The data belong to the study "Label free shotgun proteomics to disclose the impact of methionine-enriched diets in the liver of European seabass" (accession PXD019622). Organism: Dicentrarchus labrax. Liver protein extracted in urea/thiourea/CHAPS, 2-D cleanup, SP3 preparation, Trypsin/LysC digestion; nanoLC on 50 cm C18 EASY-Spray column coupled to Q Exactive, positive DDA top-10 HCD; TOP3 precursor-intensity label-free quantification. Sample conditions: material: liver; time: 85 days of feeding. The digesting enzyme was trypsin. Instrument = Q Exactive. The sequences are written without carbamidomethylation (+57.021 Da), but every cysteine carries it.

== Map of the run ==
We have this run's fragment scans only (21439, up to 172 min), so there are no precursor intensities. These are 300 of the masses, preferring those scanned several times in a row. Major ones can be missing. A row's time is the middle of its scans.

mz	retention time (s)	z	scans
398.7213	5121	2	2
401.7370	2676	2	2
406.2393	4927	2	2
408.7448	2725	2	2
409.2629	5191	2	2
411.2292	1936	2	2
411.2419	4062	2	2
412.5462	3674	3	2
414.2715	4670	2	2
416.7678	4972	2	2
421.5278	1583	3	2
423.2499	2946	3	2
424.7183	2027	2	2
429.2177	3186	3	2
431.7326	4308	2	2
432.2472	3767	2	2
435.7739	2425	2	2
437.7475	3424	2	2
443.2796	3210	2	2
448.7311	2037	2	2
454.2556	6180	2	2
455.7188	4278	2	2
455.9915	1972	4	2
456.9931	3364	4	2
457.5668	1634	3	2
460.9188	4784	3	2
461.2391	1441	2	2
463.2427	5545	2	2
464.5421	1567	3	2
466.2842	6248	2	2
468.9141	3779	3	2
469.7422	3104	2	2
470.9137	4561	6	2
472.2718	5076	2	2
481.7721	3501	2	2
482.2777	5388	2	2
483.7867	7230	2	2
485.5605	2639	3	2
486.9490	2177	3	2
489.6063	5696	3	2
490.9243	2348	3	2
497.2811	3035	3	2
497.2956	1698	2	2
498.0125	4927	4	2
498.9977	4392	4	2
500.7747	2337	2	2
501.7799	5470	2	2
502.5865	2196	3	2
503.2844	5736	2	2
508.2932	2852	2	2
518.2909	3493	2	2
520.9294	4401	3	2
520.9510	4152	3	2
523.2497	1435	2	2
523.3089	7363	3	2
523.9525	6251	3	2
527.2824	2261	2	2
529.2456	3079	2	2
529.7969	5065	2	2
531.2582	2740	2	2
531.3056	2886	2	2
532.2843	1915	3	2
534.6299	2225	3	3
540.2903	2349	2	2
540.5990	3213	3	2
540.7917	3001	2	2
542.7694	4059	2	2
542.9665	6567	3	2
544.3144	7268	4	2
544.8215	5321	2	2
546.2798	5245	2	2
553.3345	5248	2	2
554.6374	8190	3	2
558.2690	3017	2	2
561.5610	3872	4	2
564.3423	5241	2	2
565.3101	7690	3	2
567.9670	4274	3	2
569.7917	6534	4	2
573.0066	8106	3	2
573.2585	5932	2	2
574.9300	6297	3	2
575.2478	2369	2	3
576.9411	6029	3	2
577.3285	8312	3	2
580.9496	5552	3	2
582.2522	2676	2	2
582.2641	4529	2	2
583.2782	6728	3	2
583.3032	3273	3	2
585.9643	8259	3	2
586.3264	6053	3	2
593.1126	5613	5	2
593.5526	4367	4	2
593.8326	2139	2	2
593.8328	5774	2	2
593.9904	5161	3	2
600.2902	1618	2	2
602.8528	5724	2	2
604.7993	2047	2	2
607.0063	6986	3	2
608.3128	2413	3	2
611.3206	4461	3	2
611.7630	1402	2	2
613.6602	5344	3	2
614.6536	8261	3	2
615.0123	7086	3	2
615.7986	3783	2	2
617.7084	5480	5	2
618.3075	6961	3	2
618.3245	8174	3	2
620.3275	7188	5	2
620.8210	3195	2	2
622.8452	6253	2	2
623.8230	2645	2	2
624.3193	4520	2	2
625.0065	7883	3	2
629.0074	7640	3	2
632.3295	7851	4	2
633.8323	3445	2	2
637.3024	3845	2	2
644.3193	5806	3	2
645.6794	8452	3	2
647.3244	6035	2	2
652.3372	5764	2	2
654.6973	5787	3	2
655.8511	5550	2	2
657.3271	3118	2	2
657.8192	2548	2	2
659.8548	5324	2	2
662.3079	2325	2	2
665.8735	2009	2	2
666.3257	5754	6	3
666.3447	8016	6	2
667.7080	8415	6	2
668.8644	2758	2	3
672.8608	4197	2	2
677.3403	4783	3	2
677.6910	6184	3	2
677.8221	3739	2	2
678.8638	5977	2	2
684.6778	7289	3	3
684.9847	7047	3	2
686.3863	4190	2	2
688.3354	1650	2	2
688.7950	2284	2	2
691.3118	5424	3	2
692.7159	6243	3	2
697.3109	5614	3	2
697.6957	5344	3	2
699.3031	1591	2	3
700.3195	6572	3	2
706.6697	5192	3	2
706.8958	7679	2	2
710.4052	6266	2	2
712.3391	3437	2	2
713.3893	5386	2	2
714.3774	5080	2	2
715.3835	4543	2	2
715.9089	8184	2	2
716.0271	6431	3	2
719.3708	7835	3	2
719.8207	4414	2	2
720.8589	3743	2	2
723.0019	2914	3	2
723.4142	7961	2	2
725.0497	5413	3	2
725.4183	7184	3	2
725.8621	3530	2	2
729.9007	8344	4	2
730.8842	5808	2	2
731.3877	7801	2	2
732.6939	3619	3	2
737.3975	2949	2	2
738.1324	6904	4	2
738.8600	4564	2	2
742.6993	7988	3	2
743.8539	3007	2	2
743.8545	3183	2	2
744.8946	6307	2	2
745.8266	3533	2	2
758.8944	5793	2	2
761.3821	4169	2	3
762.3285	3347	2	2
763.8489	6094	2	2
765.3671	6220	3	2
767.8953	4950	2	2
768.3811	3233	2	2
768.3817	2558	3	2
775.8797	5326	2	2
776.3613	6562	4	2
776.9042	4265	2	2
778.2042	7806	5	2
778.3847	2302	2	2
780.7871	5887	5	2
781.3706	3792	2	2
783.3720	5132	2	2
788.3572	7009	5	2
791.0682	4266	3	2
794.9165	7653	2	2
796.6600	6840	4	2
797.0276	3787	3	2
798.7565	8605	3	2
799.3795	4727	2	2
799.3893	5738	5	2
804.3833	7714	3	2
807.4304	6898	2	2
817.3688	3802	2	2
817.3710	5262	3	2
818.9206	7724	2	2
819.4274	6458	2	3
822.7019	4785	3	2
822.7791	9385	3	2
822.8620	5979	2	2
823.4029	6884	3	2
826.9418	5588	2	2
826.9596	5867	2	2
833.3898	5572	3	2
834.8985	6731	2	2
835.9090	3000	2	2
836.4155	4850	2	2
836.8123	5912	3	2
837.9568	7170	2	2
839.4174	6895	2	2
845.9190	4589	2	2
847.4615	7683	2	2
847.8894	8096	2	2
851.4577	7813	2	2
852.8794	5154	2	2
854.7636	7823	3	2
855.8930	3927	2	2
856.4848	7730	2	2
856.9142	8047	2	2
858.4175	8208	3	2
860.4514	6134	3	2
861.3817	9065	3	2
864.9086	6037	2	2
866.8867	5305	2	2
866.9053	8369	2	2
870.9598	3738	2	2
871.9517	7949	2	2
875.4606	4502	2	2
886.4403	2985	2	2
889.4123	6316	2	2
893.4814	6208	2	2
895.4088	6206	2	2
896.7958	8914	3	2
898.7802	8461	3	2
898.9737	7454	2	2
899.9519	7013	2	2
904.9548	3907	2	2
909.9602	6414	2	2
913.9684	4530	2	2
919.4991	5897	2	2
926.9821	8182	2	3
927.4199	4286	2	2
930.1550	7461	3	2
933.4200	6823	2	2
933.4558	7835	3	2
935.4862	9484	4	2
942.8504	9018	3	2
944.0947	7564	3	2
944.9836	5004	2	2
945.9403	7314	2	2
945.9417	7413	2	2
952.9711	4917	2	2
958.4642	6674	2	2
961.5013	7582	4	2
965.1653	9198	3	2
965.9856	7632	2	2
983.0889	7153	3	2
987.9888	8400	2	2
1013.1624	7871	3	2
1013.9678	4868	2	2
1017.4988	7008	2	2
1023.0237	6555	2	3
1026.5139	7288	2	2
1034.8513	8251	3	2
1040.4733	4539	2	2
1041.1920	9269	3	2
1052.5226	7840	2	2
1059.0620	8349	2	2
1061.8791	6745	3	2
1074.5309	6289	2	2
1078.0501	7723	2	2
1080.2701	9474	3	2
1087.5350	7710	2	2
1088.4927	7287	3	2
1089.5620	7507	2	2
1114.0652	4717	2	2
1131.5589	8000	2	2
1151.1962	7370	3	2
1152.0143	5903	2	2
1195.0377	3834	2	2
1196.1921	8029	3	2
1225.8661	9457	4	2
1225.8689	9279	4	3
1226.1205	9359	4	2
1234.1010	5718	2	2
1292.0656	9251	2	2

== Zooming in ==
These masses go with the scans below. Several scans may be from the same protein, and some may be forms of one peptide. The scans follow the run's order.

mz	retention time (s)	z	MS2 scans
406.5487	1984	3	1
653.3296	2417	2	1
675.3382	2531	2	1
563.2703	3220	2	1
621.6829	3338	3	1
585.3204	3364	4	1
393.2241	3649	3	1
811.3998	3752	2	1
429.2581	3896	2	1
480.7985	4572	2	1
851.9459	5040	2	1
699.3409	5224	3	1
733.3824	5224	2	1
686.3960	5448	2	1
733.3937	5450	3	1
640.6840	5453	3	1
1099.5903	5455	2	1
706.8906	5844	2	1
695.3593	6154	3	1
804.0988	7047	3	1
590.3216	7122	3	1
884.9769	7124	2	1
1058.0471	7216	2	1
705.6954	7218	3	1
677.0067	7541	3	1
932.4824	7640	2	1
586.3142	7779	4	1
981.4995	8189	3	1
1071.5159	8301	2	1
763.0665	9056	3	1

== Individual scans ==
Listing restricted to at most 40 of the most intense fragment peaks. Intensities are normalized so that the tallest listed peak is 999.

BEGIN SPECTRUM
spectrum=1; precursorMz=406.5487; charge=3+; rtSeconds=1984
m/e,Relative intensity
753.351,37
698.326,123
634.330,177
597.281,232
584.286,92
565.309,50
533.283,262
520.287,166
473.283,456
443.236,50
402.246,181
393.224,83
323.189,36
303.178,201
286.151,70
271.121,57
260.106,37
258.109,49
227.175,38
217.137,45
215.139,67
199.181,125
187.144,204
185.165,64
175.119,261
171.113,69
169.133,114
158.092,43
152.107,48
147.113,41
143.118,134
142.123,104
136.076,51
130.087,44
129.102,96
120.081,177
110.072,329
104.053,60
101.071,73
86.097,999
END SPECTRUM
What it could be:
1. LMQESGVAVQR (confidence 0.90)
From: Succinate--CoA ligase [GDP-forming] subunit beta, mitochondrial (SUCLG2, A0A8P4GB30)
Fragment annotation:
imm L/I: 86.10
y4: 473.28
y1: 175.12
y2: 303.18
y3: 402.25
internal VA-CO: 143.12
imm Q: 101.07
y2-NH3: 286.15
internal VA: 171.11
imm M: 104.05
internal QE: 258.11
a2: 217.14
y1-NH3: 158.09
internal MQ: 260.11

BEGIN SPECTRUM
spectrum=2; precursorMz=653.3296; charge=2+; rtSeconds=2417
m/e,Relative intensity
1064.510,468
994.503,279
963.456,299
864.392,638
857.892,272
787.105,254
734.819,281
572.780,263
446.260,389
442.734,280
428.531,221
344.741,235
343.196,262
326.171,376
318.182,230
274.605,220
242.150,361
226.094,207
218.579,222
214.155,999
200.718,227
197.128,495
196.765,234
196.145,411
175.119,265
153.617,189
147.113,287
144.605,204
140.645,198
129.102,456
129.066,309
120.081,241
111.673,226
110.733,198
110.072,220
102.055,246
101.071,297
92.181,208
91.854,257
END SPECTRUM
What it could be:
1. QITVSTDDAEVK (confidence 0.90)
From: Pre-mRNA processing factor 4 (PRP4)-like domain-containing protein (prpf4, A0A8P4JYP7)
Fragment annotation:
a2: 214.16
y8: 864.39
y10: 1064.51
y1-H2O: 129.10
y4: 446.26
b3-NH3: 326.17
b2: 242.15
y9: 963.46
a1: 101.07
y1: 147.11
b3: 343.20
imm E: 102.06

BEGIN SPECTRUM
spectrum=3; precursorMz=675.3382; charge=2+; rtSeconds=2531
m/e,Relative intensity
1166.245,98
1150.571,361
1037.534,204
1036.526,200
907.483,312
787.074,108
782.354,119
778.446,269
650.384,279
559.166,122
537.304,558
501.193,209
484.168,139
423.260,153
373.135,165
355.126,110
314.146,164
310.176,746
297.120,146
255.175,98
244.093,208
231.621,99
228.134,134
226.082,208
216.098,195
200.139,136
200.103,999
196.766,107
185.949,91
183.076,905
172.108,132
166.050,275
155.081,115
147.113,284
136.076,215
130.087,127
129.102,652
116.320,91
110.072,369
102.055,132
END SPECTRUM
What it could be:
1. AQNEEQINIYK (confidence 0.99)
From: Lamin B1 (lmnb1, A0A8P4JWV4)
Fragment annotation:
b2: 200.10
b2-NH3: 183.08
y2: 310.18
y1-H2O: 129.10
y4: 537.30
y9: 1150.57
y7: 907.48
y1: 147.11
y5: 650.38
y6: 778.45
imm Y: 136.08
internal QNEE: 501.19
internal NE: 244.09
internal NE-H2O: 226.08
y8 isotope: 1037.53
y8: 1036.53
internal NE-CO: 216.10
internal NEE: 373.14
b3: 314.15
y3: 423.26
b3-NH3: 297.12
internal IN-CO: 200.14
internal IN: 228.13
a2: 172.11
imm E: 102.06
y1-NH3: 130.09
internal NEE-H2O: 355.13

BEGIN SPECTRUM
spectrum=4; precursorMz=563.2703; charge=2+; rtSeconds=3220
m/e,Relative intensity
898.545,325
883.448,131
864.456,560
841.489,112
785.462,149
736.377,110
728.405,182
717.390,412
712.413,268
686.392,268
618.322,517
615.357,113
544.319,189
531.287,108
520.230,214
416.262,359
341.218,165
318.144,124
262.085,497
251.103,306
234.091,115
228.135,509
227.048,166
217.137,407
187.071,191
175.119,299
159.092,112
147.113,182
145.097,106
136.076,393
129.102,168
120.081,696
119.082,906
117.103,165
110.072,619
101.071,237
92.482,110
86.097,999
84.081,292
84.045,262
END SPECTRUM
What it could be:
1. TCFVSDLQR (confidence 0.99)
From: Actin-related protein 10 (actr10, A0A8C4DA56)
Fragment annotation:
imm L/I: 86.10
imm F: 120.08
y7: 864.46
y5: 618.32
b2: 262.09
y6: 717.39
y3: 416.26
y1: 175.12
imm Q-NH3: 84.05
imm Q: 101.07
a2: 234.09
y4: 531.29
Probable co-eluting peptide: VQLVQAAIQR (2+), giving b2 228.14, b3 341.22, y6 686.39, y7 785.46, y8 898.55

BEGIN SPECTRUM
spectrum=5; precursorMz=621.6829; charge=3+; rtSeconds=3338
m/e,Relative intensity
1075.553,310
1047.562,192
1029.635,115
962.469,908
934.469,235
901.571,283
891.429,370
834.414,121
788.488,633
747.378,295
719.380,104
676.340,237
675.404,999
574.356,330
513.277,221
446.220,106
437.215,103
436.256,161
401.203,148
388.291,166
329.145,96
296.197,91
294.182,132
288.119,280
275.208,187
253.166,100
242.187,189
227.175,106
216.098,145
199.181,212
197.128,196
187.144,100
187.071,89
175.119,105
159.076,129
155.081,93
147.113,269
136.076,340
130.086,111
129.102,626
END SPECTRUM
What it could be:
1. IRQDYASGALLTGELKK (confidence 0.99)
From: Tryptophan--tRNA ligase, cytoplasmic (wars1, A0A8C4DBT9)
Fragment annotation:
y6: 675.40
b9: 962.47
y7: 788.49
y1-H2O: 129.10
b8: 891.43
imm Y: 136.08
y5: 574.36
b10: 1075.55
b6: 747.38
y8: 901.57
internal TGE: 288.12
y1: 147.11
b5: 676.34
a9: 934.47
b4: 513.28
internal LL-CO: 199.18
a10: 1047.56
internal LK: 242.19
y2: 275.21
y3: 388.29
internal LTGE: 401.20
internal ASG: 216.10
internal AS: 159.08
b7: 834.41
y10: 1029.64
y1-NH3: 130.09
internal LL: 227.18
b8 2+: 446.22
a6: 719.38
b8-H2O 2+: 437.22
b2-NH3: 253.17
internal GE: 187.07

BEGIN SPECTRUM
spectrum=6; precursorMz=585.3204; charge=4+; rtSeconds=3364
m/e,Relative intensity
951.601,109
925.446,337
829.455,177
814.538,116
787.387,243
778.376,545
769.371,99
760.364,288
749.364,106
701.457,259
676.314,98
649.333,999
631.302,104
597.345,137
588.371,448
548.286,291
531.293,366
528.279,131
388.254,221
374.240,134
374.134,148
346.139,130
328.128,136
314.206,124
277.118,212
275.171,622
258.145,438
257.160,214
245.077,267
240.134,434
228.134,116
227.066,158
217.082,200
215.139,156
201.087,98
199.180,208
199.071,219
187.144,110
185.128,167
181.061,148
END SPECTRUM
What it could be:
1. IAEKESEIEDKDHLITLVQK (confidence 0.90)
From: SKICH domain-containing protein (calcoco2, A0A8C4NZ08)
Fragment annotation:
y2: 275.17
y5: 588.37
y2-NH3: 258.15
y6: 701.46
b7: 787.39
y2-H2O: 257.16
b2: 185.13
y3: 374.24
internal TLV: 314.21
y7: 814.54
y8: 951.60
b7-H2O: 769.37

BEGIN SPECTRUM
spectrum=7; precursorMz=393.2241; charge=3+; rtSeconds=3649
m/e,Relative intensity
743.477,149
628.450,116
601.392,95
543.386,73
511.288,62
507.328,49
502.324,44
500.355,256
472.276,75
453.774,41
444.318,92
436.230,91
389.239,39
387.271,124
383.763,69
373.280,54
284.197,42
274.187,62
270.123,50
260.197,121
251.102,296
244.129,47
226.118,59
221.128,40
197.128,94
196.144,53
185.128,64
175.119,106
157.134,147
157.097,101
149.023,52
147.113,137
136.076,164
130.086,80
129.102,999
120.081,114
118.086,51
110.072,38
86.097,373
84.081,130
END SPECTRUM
What it could be:
1. GVDYDKLIVR (confidence 0.99)
From: Tryptophan--tRNA ligase, cytoplasmic (wars1, A0A8C4DBT9)
Fragment annotation:
a2: 129.10
imm L/I: 86.10
y4: 500.36
imm Y: 136.08
y6: 743.48
imm K-NH3: 84.08
y3: 387.27
y5: 628.45
y1: 175.12
b2: 157.10
y8 2+: 511.29
y2: 274.19
a3: 244.13
y7 2+: 453.77

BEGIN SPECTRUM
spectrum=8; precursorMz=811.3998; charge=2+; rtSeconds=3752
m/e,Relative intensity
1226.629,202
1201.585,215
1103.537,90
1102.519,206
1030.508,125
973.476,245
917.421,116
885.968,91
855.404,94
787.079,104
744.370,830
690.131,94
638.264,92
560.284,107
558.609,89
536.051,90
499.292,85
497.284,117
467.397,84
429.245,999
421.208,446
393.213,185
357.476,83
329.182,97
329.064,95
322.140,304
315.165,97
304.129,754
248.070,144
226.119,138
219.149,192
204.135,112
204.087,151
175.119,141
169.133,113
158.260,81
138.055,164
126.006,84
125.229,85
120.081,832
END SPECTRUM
What it could be:
1. SSFVVETQPSMPQGK (confidence 0.99)
From: Signal transducer and activator of transcription (stat2, A0A8C4DIS3)
Fragment annotation:
y4: 429.25
imm F: 120.08
y7: 744.37
b3-H2O: 304.13
b4: 421.21
b3: 322.14
y9: 973.48
y11: 1201.59
y10: 1102.52
a4: 393.21
internal QP: 226.12
y2: 204.14
y5: 560.28
y3-NH3: 315.17
y8-NH3: 855.40

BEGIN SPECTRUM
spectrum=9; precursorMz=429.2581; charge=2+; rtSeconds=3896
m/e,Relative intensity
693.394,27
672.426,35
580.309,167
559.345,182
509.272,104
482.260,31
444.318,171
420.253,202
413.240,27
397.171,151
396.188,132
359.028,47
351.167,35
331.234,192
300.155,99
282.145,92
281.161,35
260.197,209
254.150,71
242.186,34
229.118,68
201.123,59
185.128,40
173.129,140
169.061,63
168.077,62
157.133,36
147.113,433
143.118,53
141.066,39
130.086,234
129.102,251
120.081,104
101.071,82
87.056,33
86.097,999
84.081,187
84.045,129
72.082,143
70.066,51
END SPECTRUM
What it could be:
1. QGLDLALK (confidence 0.99)
From: Putative hydroxypyruvate isomerase (hyi, A0A8P4GHF6)
Fragment annotation:
imm L/I: 86.10
y1: 147.11
y1-H2O: 129.10
y1-NH3: 130.09
y2: 260.20
p-H2O 2+: 420.25
y3: 331.23
imm K-NH3: 84.08
y5: 559.35
y4: 444.32
b6-H2O: 580.31
b4-NH3: 397.17
b4-H2O: 396.19
imm Q-NH3: 84.05
b5-H2O: 509.27
internal DLA: 300.16
b3-NH3: 282.15
a1: 101.07
internal LD: 229.12
b2-NH3: 169.06
b2-H2O: 168.08
internal LD-CO: 201.12
internal LA: 185.13
internal LA-CO: 157.13
y6: 672.43
b3-H2O: 281.16
y2-H2O: 242.19
internal LDLA: 413.24
b7-H2O: 693.39

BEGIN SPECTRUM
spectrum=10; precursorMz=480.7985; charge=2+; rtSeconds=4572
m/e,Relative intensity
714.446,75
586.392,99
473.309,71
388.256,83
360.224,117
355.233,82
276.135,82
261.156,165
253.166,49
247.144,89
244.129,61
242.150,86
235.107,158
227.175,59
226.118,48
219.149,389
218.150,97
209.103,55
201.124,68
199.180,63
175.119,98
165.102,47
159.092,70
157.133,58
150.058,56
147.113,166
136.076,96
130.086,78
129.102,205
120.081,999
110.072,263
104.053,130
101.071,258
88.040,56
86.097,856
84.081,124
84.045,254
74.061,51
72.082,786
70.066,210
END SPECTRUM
What it could be:
1. VFQLLVNK (confidence 0.99)
From: Signal transducer and activator of transcription (stat2, A0A8C4DIS3)
Fragment annotation:
imm F: 120.08
imm L/I: 86.10
imm V: 72.08
a2: 219.15
imm Q: 101.07
imm Q-NH3: 84.05
y1-H2O: 129.10
y1: 147.11
y2: 261.16
imm K-NH3: 84.08
y3: 360.22
y5: 586.39
b2: 247.14
internal QL: 242.15
internal QLL: 355.23
internal FQ: 276.14
y1-NH3: 130.09
y6: 714.45
y4: 473.31
internal LL-CO: 199.18
y2-NH3: 244.13
internal LL: 227.18

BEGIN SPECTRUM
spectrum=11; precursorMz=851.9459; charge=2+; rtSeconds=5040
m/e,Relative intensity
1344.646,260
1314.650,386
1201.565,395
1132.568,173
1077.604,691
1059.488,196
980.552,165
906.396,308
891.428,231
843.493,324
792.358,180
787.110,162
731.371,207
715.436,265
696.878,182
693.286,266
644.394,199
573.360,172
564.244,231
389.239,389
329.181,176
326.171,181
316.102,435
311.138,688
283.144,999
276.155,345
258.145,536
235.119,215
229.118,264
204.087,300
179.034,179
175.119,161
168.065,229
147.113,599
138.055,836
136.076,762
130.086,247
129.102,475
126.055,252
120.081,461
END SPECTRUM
What it could be:
1. YFLDSPHQAAAILEK (confidence 0.99)
From: Putative hydroxypyruvate isomerase (hyi, A0A8P4GHF6)
Fragment annotation:
a2: 283.14
imm Y: 136.08
y10: 1077.60
b2: 311.14
y1: 147.11
y2-H2O: 258.15
y1-H2O: 129.10
imm F: 120.08
b11: 1201.57
y3: 389.24
b12: 1314.65
y2: 276.16
y8: 843.49
y7: 715.44
internal LD: 229.12
y1-NH3: 130.09
internal PH: 235.12
y6: 644.39
b9: 1059.49
y13 2+: 696.88
y5: 573.36
y9: 980.55

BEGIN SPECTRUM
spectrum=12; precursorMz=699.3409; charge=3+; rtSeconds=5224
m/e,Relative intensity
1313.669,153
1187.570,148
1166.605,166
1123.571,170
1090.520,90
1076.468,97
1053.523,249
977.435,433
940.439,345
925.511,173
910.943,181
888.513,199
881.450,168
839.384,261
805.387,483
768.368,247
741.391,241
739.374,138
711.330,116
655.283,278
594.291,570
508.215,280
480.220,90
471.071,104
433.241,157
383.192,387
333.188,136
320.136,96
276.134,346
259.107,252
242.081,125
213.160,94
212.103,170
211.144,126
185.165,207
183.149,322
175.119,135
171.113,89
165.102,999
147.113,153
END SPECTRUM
What it could be:
1. FQPTDGHFLLTGAYDNTAK (confidence 0.99)
From: Pre-mRNA processing factor 4 (PRP4)-like domain-containing protein (prpf4, A0A8P4JYP7)
Fragment annotation:
b2: 276.13
y9: 940.44
internal PTDGH: 508.22
internal PTDGHF: 655.28
y8: 839.38
b2-NH3: 259.11
y10: 1053.52
y17 2+: 910.94
y11: 1166.61
y4: 433.24
y1: 147.11
y12: 1313.67
y6: 711.33

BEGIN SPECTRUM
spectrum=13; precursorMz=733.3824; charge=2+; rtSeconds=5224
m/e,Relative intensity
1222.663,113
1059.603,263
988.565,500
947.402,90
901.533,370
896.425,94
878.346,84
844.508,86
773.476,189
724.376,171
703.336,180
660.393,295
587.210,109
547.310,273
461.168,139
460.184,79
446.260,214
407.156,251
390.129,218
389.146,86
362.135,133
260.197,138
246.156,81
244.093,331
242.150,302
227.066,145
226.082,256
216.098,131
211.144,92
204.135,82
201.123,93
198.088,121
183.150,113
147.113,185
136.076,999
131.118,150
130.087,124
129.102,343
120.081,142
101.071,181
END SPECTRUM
What it could be:
1. QDYASGALLTGELK (confidence 0.99)
From: Tryptophan--tRNA ligase, cytoplasmic (wars1, A0A8C4DBT9)
Fragment annotation:
imm Y: 136.08
y10: 988.57
y9: 901.53
y1-H2O: 129.10
b2: 244.09
internal GAL: 242.15
y6: 660.39
y5: 547.31
y11: 1059.60
b2-H2O: 226.08
b3: 407.16
b3-NH3: 390.13
y4: 446.26
y7: 773.48
y1: 147.11
a1: 101.07
p-H2O 2+: 724.38
b2-NH3: 227.07
b4-NH3: 461.17
y2: 260.20
a2: 216.10
y1-NH3: 130.09
y12: 1222.66
b3-H2O: 389.15
y8: 844.51
b4-H2O: 460.18

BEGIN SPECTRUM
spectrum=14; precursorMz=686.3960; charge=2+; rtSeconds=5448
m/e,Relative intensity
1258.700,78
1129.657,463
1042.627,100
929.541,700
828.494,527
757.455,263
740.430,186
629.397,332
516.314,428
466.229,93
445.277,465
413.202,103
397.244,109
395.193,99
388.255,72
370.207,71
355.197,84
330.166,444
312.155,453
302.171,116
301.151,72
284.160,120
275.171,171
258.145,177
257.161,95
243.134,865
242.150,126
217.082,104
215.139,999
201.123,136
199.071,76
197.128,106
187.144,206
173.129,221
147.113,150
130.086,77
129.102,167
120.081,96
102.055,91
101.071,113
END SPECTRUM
What it could be:
1. IESLTAQLAGLQK (confidence 0.99)
From: Lamin B1 (lmnb1, A0A8P4JWV4)
Fragment annotation:
a2: 215.14
b2: 243.13
y9: 929.54
y8: 828.49
y4: 445.28
y11: 1129.66
b3-H2O: 312.16
b3: 330.17
y5: 516.31
y6: 629.40
y7: 757.46
internal SL-CO: 173.13
y7-NH3: 740.43
y2-NH3: 258.15
y2: 275.17
y1-H2O: 129.10
y1: 147.11
internal SL: 201.12
internal QL: 242.15
a3: 302.17
imm Q: 101.07
internal ES: 217.08
y10: 1042.63
y2-H2O: 257.16
imm E: 102.06
y12: 1258.70
y1-NH3: 130.09
internal ES-H2O: 199.07
internal TAQ: 301.15
y3: 388.26
internal QLAG: 370.21

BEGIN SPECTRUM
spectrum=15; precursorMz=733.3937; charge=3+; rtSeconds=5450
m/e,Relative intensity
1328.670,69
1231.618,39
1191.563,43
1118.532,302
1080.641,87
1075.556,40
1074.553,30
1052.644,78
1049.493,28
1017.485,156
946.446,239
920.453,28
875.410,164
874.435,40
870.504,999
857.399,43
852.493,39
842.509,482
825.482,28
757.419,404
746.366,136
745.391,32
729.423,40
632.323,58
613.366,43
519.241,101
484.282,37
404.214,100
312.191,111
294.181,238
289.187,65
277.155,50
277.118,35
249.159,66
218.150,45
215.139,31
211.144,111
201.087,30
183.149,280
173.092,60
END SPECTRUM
What it could be:
1. RILTESGLPITAAENLDDAAK (confidence 0.99)
From: Succinate--CoA ligase [GDP-forming] subunit beta, mitochondrial (SUCLG2, A0A8P4GB30)
Fragment annotation:
b8: 870.50
a8: 842.51
b7: 757.42
y11: 1118.53
internal LP-CO: 183.15
y9: 946.45
internal PIT-H2O: 294.18
y8: 875.41
y10: 1017.49
y7: 746.37
internal PIT: 312.19
internal LP: 211.14
y5: 519.24
y4: 404.21
b10: 1080.64
a10: 1052.64
y13: 1328.67
y3: 289.19
internal TA: 173.09
y6: 632.32
y2: 218.15
y8-H2O: 857.40
b5: 613.37
a7: 729.42
y12: 1231.62
b8-H2O: 852.49
b9 2+: 484.28
internal LT: 215.14
internal AE: 201.09

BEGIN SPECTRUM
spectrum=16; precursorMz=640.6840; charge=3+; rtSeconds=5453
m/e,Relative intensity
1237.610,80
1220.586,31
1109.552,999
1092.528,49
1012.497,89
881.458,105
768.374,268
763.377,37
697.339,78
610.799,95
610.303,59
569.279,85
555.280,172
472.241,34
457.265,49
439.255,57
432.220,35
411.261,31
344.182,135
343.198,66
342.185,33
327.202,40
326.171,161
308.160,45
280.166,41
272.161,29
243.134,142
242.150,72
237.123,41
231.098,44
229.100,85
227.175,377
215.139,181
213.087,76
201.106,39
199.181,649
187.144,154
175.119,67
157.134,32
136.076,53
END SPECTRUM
What it could be:
1. ILIETLQPMIAQHQER (confidence 0.99)
From: Tryptophan--tRNA ligase, cytoplasmic (wars1, A0A8C4DBT9)
Fragment annotation:
y9: 1109.55
a2: 199.18
b2: 227.18
y6: 768.37
internal TL: 215.14
y9 2+: 555.28
internal IET-H2O: 326.17
internal TL-CO: 187.14
internal IE: 243.13
internal IET: 344.18
y7: 881.46
y10-NH3 2+: 610.80
y8: 1012.50
internal PM: 229.10
y4: 569.28
y10: 1237.61
y5: 697.34
internal ET-H2O: 213.09
internal LQ: 242.15
y1: 175.12
internal TLQ: 343.20
y10-H2O 2+: 610.30
internal LIET: 457.27
y9-NH3: 1092.53
internal ET: 231.10
internal PM-CO: 201.11
y3: 432.22
internal ETLQ: 472.24
internal PMI: 342.19
y10-NH3: 1220.59

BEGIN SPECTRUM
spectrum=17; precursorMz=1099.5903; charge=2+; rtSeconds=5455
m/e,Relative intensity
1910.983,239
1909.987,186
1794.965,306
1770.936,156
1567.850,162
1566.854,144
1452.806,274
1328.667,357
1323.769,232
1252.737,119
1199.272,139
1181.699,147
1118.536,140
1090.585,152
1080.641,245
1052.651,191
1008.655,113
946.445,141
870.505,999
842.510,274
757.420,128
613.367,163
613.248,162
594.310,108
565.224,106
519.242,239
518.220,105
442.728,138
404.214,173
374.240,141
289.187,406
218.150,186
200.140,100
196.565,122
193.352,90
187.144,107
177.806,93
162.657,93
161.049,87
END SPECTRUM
The same neutral mass as scan 15, at another charge and at about the same time. Shared peaks include scan 15's b10, y2, y3, y4, y5, y9, y11 and y13.
What it could be:
1. RILTESGLPITAAENLDDAAK (confidence 0.99)
From: Succinate--CoA ligase [GDP-forming] subunit beta, mitochondrial (SUCLG2, A0A8P4GB30)
Fragment annotation:
b8: 870.51
y3: 289.19
y13: 1328.67
b17: 1794.97
a8: 842.51
b14: 1452.81
b10: 1080.64
y5: 519.24
y19-H2O: 1910.98
b13: 1323.77
a10: 1052.65
y2: 218.15
b18: 1909.99
y4: 404.21
b5: 613.37
b15 isotope: 1567.85
p-H2O 2+: 1090.59
b11: 1181.70
b15: 1566.85
y9: 946.45
y11: 1118.54
b7: 757.42
b12: 1252.74
y2-H2O: 200.14

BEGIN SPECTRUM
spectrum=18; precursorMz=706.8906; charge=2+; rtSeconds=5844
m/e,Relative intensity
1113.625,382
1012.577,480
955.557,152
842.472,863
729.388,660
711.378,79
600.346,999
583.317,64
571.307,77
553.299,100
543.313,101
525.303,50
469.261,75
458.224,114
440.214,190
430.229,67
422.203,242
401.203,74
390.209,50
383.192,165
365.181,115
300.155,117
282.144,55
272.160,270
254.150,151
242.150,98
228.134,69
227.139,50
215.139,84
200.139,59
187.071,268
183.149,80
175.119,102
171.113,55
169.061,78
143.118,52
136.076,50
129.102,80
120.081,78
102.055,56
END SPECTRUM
What it could be:
1. EGITGLIEPINTR (confidence 0.99)
From: Putative hydroxypyruvate isomerase (hyi, A0A8P4GHF6)
Fragment annotation:
y5: 600.35
y7: 842.47
y6: 729.39
y9: 1012.58
y10: 1113.63
a3: 272.16
b2: 187.07
b5-H2O: 440.21
b4-H2O: 383.19
y8: 955.56
b3: 300.16
b5: 458.22
y1: 175.12
a6: 543.31
b6-H2O: 553.30
internal IT: 215.14
y6-H2O: 711.38
b2-H2O: 169.06
b6: 571.31
b4: 401.20
internal IN: 228.13
a5: 430.23
y5-NH3: 583.32
internal IN-CO: 200.14
a1: 102.06
internal GI: 171.11
b3-H2O: 282.14
internal GI-CO: 143.12
y3: 390.21

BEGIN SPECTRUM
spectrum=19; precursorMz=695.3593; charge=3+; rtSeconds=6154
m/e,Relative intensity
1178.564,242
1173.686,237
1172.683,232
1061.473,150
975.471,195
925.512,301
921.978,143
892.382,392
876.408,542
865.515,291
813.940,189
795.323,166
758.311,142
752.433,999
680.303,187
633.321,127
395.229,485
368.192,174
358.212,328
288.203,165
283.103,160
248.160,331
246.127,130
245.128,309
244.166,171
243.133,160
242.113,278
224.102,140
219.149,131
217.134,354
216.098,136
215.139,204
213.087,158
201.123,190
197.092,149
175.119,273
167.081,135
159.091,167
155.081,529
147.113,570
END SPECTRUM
What it could be:
1. GPSSESMHVGHLIPFIFTK (confidence 0.99)
From: Tryptophan--tRNA ligase, cytoplasmic (wars1, A0A8C4DBT9)
Fragment annotation:
y6: 752.43
y1: 147.11
b2: 155.08
y3: 395.23
internal PF-CO: 217.13
y2: 248.16
internal IPF: 358.21
internal PF: 245.13
y7: 865.52
b3: 242.11
y10 isotope: 1173.69
y10: 1172.68
y14 2+: 813.94
y16 2+: 921.98
b3-H2O: 224.10

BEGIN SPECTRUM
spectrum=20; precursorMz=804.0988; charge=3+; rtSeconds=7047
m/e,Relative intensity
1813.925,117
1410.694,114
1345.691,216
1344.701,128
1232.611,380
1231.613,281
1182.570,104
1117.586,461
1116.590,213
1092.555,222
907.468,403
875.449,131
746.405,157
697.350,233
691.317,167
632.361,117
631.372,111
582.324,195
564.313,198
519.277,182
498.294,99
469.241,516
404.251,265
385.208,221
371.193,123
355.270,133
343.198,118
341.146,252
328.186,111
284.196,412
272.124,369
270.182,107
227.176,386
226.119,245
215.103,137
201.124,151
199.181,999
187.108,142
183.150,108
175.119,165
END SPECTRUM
What it could be: not identified

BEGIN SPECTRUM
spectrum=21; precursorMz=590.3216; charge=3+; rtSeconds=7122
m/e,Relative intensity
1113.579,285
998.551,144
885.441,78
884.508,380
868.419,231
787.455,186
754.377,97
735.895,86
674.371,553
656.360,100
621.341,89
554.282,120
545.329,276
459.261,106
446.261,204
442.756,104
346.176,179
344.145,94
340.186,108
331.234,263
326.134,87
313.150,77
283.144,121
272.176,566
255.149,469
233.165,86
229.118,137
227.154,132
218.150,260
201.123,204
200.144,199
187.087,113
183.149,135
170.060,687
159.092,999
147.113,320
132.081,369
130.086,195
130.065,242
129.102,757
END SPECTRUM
What it could be:
1. WLDLKDNPLEVDLAK (confidence 0.99)
From: Leucine-rich repeat-containing protein 59 (lrrc59, A0A8P4G9U0)
Fragment annotation:
imm W: 159.09
y1-H2O: 129.10
a2: 272.18
y6: 674.37
y8: 884.51
y1: 147.11
y10: 1113.58
y5: 545.33
y3: 331.23
y2: 218.15
b7-NH3: 868.42
y2-NH3: 201.12
y4: 446.26
y1-NH3: 130.09
y7: 787.46
y9: 998.55
internal LD: 229.12
internal PLEVD: 554.28
internal PLE: 340.19
y8 2+: 442.76
y6-H2O: 656.36
b6-NH3: 754.38
internal EVD: 344.15
y11 2+: 621.34
internal EVD-H2O: 326.13
b7: 885.44

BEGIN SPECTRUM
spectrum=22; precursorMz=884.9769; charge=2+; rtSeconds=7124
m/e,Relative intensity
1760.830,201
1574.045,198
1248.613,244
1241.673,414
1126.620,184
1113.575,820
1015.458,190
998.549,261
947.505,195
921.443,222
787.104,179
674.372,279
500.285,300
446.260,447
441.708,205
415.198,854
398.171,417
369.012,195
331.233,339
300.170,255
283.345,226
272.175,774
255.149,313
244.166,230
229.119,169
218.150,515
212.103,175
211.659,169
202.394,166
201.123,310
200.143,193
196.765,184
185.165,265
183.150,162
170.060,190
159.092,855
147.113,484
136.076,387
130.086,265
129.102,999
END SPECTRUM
The same neutral mass as scan 21, at another charge and at about the same time. Recurring here: scan 21's y1, y2, y3, y4, y6, y9 and y10.
What it could be:
1. WLDLKDNPLEVDLAK (confidence 0.99)
From: Leucine-rich repeat-containing protein 59 (lrrc59, A0A8P4G9U0)
Fragment annotation:
y1-H2O: 129.10
imm W: 159.09
b3: 415.20
y10: 1113.58
a2: 272.18
y2: 218.15
y1: 147.11
y4: 446.26
y11: 1241.67
y3: 331.23
y2-NH3: 201.12
y6: 674.37
y1-NH3: 130.09
y9: 998.55
b2: 300.17
internal NP: 212.10
internal LD: 229.12

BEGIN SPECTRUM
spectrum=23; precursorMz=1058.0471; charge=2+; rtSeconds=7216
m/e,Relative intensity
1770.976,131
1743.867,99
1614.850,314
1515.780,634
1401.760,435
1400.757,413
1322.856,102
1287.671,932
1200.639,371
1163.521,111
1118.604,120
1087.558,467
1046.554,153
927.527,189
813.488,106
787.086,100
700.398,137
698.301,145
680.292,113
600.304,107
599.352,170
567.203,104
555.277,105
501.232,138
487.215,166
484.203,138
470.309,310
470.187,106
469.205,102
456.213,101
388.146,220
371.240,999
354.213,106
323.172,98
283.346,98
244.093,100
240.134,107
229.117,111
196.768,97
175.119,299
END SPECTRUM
What it could be:
1. ISGNEVDLSLCNLTEVPVR (confidence 0.90)
From: Leucine-rich repeat-containing protein 59 (lrrc59, A0A8P4G9U0)
Fragment annotation:
y3: 371.24
y11: 1287.67
y13: 1515.78
y9: 1087.56
y12 isotope: 1401.76
y12: 1400.76
y10: 1200.64
y14: 1614.85
y4: 470.31
y1: 175.12
internal SGNE: 388.15
y8: 927.53
y5: 599.35
b7-NH3: 698.30
b5-NH3: 484.20
b5: 501.23
y6: 700.40
internal EV: 229.12
b6: 600.30
b3-H2O: 240.13
y3-NH3: 354.21
y7: 813.49
internal NE: 244.09

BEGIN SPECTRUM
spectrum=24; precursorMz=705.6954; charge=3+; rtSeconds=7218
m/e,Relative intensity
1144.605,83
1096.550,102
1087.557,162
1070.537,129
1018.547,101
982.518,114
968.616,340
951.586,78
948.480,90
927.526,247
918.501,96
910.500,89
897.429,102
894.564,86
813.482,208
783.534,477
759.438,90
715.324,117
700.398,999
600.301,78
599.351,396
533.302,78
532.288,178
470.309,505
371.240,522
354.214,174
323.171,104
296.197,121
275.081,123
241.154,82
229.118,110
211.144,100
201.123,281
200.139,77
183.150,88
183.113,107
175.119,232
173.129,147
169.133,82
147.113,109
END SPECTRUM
The same neutral mass as scan 23, in a different charge state and at about the same time. Recurring here: that scan's y1, y3, y4, y5, y6, y7, y8 and y9.
What it could be:
1. ISGNEVDLSLCNLTEVPVR (confidence 0.99)
From: Leucine-rich repeat-containing protein 59 (lrrc59, A0A8P4G9U0)
Fragment annotation:
y6: 700.40
y3: 371.24
y4: 470.31
y5: 599.35
b2: 201.12
y8: 927.53
y1: 175.12
y7: 813.48
y3-NH3: 354.21
y9: 1087.56
a2: 173.13
y9-NH3: 1070.54
internal CN: 275.08
internal VPV: 296.20
b7: 715.32
internal EV: 229.12
b2-H2O: 183.11
b9-H2O: 897.43
y8-NH3: 910.50
b6: 600.30

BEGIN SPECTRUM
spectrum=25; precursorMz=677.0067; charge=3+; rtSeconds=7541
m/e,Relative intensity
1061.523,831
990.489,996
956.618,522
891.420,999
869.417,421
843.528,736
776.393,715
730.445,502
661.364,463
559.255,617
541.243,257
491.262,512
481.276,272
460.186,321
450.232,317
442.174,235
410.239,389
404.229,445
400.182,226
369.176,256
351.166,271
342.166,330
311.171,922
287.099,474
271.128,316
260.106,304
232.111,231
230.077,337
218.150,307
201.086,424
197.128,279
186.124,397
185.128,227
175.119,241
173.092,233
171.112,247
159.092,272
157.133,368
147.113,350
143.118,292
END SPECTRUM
What it could be:
1. EAVCVPVNVAVDDGLSWAK (confidence 0.99)
From: Leucine-rich repeat-containing protein 59 (lrrc59, A0A8P4G9U0)
Fragment annotation:
y8: 891.42
y9: 990.49
internal PVN: 311.17
y10: 1061.52
y7: 776.39
b5: 559.26
y4: 491.26
y6: 661.36
y3: 404.23
b2: 201.09
b8: 869.42
internal VPVN: 410.24
y1: 147.11
b4: 460.19
y2: 218.15
internal VC: 260.11
internal AV-CO: 143.12
internal VP: 197.13
internal PVNVA: 481.28
imm W: 159.09
b5-H2O: 541.24
internal AV: 171.11
b4-H2O: 442.17
a2: 173.09
internal VC-CO: 232.11

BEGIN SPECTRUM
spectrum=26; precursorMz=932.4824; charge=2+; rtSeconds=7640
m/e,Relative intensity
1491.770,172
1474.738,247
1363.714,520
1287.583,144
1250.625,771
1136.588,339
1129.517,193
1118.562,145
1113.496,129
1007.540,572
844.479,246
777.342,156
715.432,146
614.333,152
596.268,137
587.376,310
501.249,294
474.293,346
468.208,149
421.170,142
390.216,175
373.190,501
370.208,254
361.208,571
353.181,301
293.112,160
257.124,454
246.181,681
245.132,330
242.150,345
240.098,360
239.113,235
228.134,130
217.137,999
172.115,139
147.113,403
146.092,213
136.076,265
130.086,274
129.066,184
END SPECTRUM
What it could be:
1. MLQQLNEYEQLLDVK (confidence 0.99)
From: Lamin B1 (lmnb1, A0A8P4JWV4)
Fragment annotation:
a2: 217.14
y10: 1250.63
y2: 246.18
y8: 1007.54
y3: 361.21
y11: 1363.71
b3: 373.19
internal QQ: 257.12
y1: 147.11
y4: 474.29
internal LQ: 242.15
y9: 1136.59
b2: 245.13
y5: 587.38
b4: 501.25
y1-NH3: 130.09
imm Y: 136.08
internal LQQ: 370.21
y12-NH3: 1474.74
y7: 844.48
y12: 1491.77
internal EY: 293.11
b5: 614.33
y6: 715.43
y9-H2O: 1118.56
internal YEQ: 421.17
internal LN: 228.13

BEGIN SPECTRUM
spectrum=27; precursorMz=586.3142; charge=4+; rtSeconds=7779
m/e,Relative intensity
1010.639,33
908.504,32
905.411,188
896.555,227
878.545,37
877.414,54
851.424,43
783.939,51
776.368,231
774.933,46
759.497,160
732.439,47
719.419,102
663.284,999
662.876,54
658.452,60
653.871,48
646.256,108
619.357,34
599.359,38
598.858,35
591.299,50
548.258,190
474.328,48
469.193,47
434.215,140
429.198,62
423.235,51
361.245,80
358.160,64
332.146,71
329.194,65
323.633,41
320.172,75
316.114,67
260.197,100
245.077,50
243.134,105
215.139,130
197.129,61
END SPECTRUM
What it could be:
1. RYNNDLELEDAIHTAILTLK (confidence 0.99)
From: Proteasome subunit alpha type-2 (psma2a, A0A8C4DM83)
Fragment annotation:
b5: 663.28
b6: 776.37
y8: 896.56
b4: 548.26
b7: 905.41
y7: 759.50
b3: 434.22
internal LT: 215.14
b5-NH3: 646.26
internal LE: 243.13
y13 2+: 719.42
y2: 260.20
y3: 361.25
b2: 320.17
b5 2+: 332.15
internal EDA: 316.11
internal DLE: 358.16
internal LEDA: 429.20
internal LT-H2O: 197.13
y6: 658.45
y12 2+: 662.88
a7: 877.41
y14 2+: 783.94
internal AIHT: 423.24
internal ED: 245.08
y12-H2O 2+: 653.87
y4: 474.33
y14-H2O 2+: 774.93
b5-NH3 2+: 323.63
y8-H2O: 878.55

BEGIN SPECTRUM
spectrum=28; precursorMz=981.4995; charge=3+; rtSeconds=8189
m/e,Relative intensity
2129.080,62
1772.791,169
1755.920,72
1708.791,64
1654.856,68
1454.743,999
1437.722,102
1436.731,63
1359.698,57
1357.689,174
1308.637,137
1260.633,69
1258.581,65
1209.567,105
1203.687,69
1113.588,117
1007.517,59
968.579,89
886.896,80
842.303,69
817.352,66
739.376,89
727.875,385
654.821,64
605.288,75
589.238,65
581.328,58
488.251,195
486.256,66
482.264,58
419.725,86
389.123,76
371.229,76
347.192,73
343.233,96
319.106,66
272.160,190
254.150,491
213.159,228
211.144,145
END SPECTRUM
What it could be:
1. ATVVDLSCNNITSLPPEFCNLTHLVK (confidence 0.90)
From: Leucine-rich repeat-containing protein 59 (lrrc59, A0A8P4G9U0)
Fragment annotation:
y12: 1454.74
b3-H2O: 254.15
y12 2+: 727.88
internal LV: 213.16
b3: 272.16
y11: 1357.69
internal LP: 211.14
y9-H2O: 1113.59
y12-NH3: 1437.72
a4: 343.23
internal CNN: 389.12
b4: 371.23
y15: 1755.92
y10: 1260.63
y14: 1654.86
b5: 486.26
y12-H2O: 1436.73
b6-H2O: 581.33

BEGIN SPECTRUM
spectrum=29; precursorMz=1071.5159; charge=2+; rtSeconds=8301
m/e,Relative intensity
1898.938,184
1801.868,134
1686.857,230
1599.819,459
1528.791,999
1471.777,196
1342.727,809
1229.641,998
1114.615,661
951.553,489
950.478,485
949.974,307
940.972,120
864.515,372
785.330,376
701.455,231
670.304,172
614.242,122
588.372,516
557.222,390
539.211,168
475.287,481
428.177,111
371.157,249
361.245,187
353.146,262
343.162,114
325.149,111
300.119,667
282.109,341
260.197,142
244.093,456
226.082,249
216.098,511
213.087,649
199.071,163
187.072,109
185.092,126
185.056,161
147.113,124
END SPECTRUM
What it could be:
1. NEPDSAGELDYSYLLNTLK (confidence 0.99)
From: Putative hydroxypyruvate isomerase (hyi, A0A8P4GHF6)
Fragment annotation:
y13: 1528.79
y10: 1229.64
y11: 1342.73
internal PDS: 300.12
y9: 1114.62
internal PD: 213.09
y5: 588.37
a2: 216.10
y8: 951.55
y17 2+ isotope: 950.48
y4: 475.29
y14: 1599.82
b2: 244.09
internal PDSAGE: 557.22
y7: 864.52
internal PDS-H2O: 282.11
y17 2+: 949.97
b2-H2O: 226.08
internal PDSA: 371.16
y6: 701.46
y15: 1686.86
y12: 1471.78
y3: 361.25
y17: 1898.94
y2: 260.20
internal PD-CO: 185.09
y1: 147.11
b6: 614.24
y17-H2O 2+: 940.97
internal PDSAG: 428.18
internal GE: 187.07

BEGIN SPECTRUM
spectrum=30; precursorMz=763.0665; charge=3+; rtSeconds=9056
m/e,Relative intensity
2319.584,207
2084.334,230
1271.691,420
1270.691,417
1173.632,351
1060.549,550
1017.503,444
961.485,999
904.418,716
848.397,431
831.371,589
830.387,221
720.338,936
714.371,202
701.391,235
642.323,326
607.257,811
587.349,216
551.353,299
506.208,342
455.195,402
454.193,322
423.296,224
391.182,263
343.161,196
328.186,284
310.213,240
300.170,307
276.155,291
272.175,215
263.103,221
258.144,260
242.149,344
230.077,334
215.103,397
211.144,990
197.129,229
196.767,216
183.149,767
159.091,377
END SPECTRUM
What it could be:
1. WLQDVFDIPLVIQLTDDEK (confidence 0.99)
From: Tryptophan--tRNA ligase, cytoplasmic (wars1, A0A8C4DBT9)
Fragment annotation:
y8: 961.49
internal IP: 211.14
y6: 720.34
y5: 607.26
internal IP-CO: 183.15
b7: 904.42
y7-NH3: 831.37
y9: 1060.55
b8: 1017.50
y7: 848.40
y11 isotope: 1271.69
y11: 1270.69
internal DV: 215.10
imm W: 159.09
y10: 1173.63
internal LQ: 242.15
y4: 506.21
b5: 642.32
b2: 300.17
internal PLVIQ: 551.35
y2: 276.16
y3: 391.18
y2-H2O: 258.14
internal PLV: 310.21
internal IPLV: 423.30
internal FD: 263.10
y7-H2O: 830.39
a2: 272.18
internal QDV: 343.16

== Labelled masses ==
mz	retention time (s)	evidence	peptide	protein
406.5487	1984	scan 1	LMQESGVAVQR	SUCLG2
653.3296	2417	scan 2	QITVSTDDAEVK	prpf4
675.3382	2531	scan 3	AQNEEQINIYK	lmnb1
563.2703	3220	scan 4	TCFVSDLQR	actr10
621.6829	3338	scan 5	IRQDYASGALLTGELKK	wars1
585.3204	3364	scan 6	IAEKESEIEDKDHLITLVQK	calcoco2
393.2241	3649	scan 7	GVDYDKLIVR	wars1
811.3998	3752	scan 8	SSFVVETQPSMPQGK	stat2
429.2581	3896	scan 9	QGLDLALK	hyi
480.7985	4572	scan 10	VFQLLVNK	stat2
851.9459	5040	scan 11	YFLDSPHQAAAILEK	hyi
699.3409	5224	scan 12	FQPTDGHFLLTGAYDNTAK	prpf4
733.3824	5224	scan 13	QDYASGALLTGELK	wars1
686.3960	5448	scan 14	IESLTAQLAGLQK	lmnb1
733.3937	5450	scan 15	RILTESGLPITAAENLDDAAK	SUCLG2
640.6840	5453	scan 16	ILIETLQPMIAQHQER	wars1
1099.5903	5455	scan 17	RILTESGLPITAAENLDDAAK	SUCLG2
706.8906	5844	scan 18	EGITGLIEPINTR	hyi
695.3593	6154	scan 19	GPSSESMHVGHLIPFIFTK	wars1
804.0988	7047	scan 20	no label	-
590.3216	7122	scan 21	WLDLKDNPLEVDLAK	lrrc59
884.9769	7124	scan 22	WLDLKDNPLEVDLAK	lrrc59
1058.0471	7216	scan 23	ISGNEVDLSLCNLTEVPVR	lrrc59
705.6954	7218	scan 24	ISGNEVDLSLCNLTEVPVR	lrrc59
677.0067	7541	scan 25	EAVCVPVNVAVDDGLSWAK	lrrc59
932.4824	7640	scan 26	MLQQLNEYEQLLDVK	lmnb1
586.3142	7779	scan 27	RYNNDLELEDAIHTAILTLK	psma2a
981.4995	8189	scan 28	ATVVDLSCNNITSLPPEFCNLTHLVK	lrrc59
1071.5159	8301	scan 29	NEPDSAGELDYSYLLNTLK	hyi
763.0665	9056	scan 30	WLQDVFDIPLVIQLTDDEK	wars1

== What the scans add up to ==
- Scans 1, 15 and 17: 2 peptides of Succinate--CoA ligase [GDP-forming] subunit beta, mitochondrial (SUCLG2, A0A8P4GB30). These scans cover residues 48-58 and 412-432 of its 440 residues.
- Scans 2 and 12: 2 peptides of Pre-mRNA processing factor 4 (PRP4)-like domain-containing protein (prpf4, A0A8P4JYP7). These scans cover residues 93-104 and 452-470 of its 517 residues.
- Scans 3, 14 and 26: 3 peptides of Lamin B1 (lmnb1, A0A8P4JWV4). These scans cover residues 248-258, 297-309 and 350-364 of its 584 residues.
- Scans 5, 7, 13, 16, 19 and 30: 6 peptides of Tryptophan--tRNA ligase, cytoplasmic (wars1, A0A8C4DBT9). These scans cover residues 103-112, 169-206 and 422-454 of its 476 residues.
- Scans 8 and 10: 2 peptides of Signal transducer and activator of transcription (stat2, A0A8C4DIS3). These scans cover residues 195-202 and 312-326 of its 798 residues.
- Scans 9, 11, 18 and 29: 4 peptides of Putative hydroxypyruvate isomerase (hyi, A0A8P4GHF6). These scans cover residues 88-95, 143-155, 161-175 and 220-238 of its 271 residues.
- Scans 21, 22, 23, 24, 25 and 28: 4 peptides of Leucine-rich repeat-containing protein 59 (lrrc59, A0A8P4G9U0). These scans cover residues 14-32, 40-65, 111-125 and 276-294 of its 323 residues.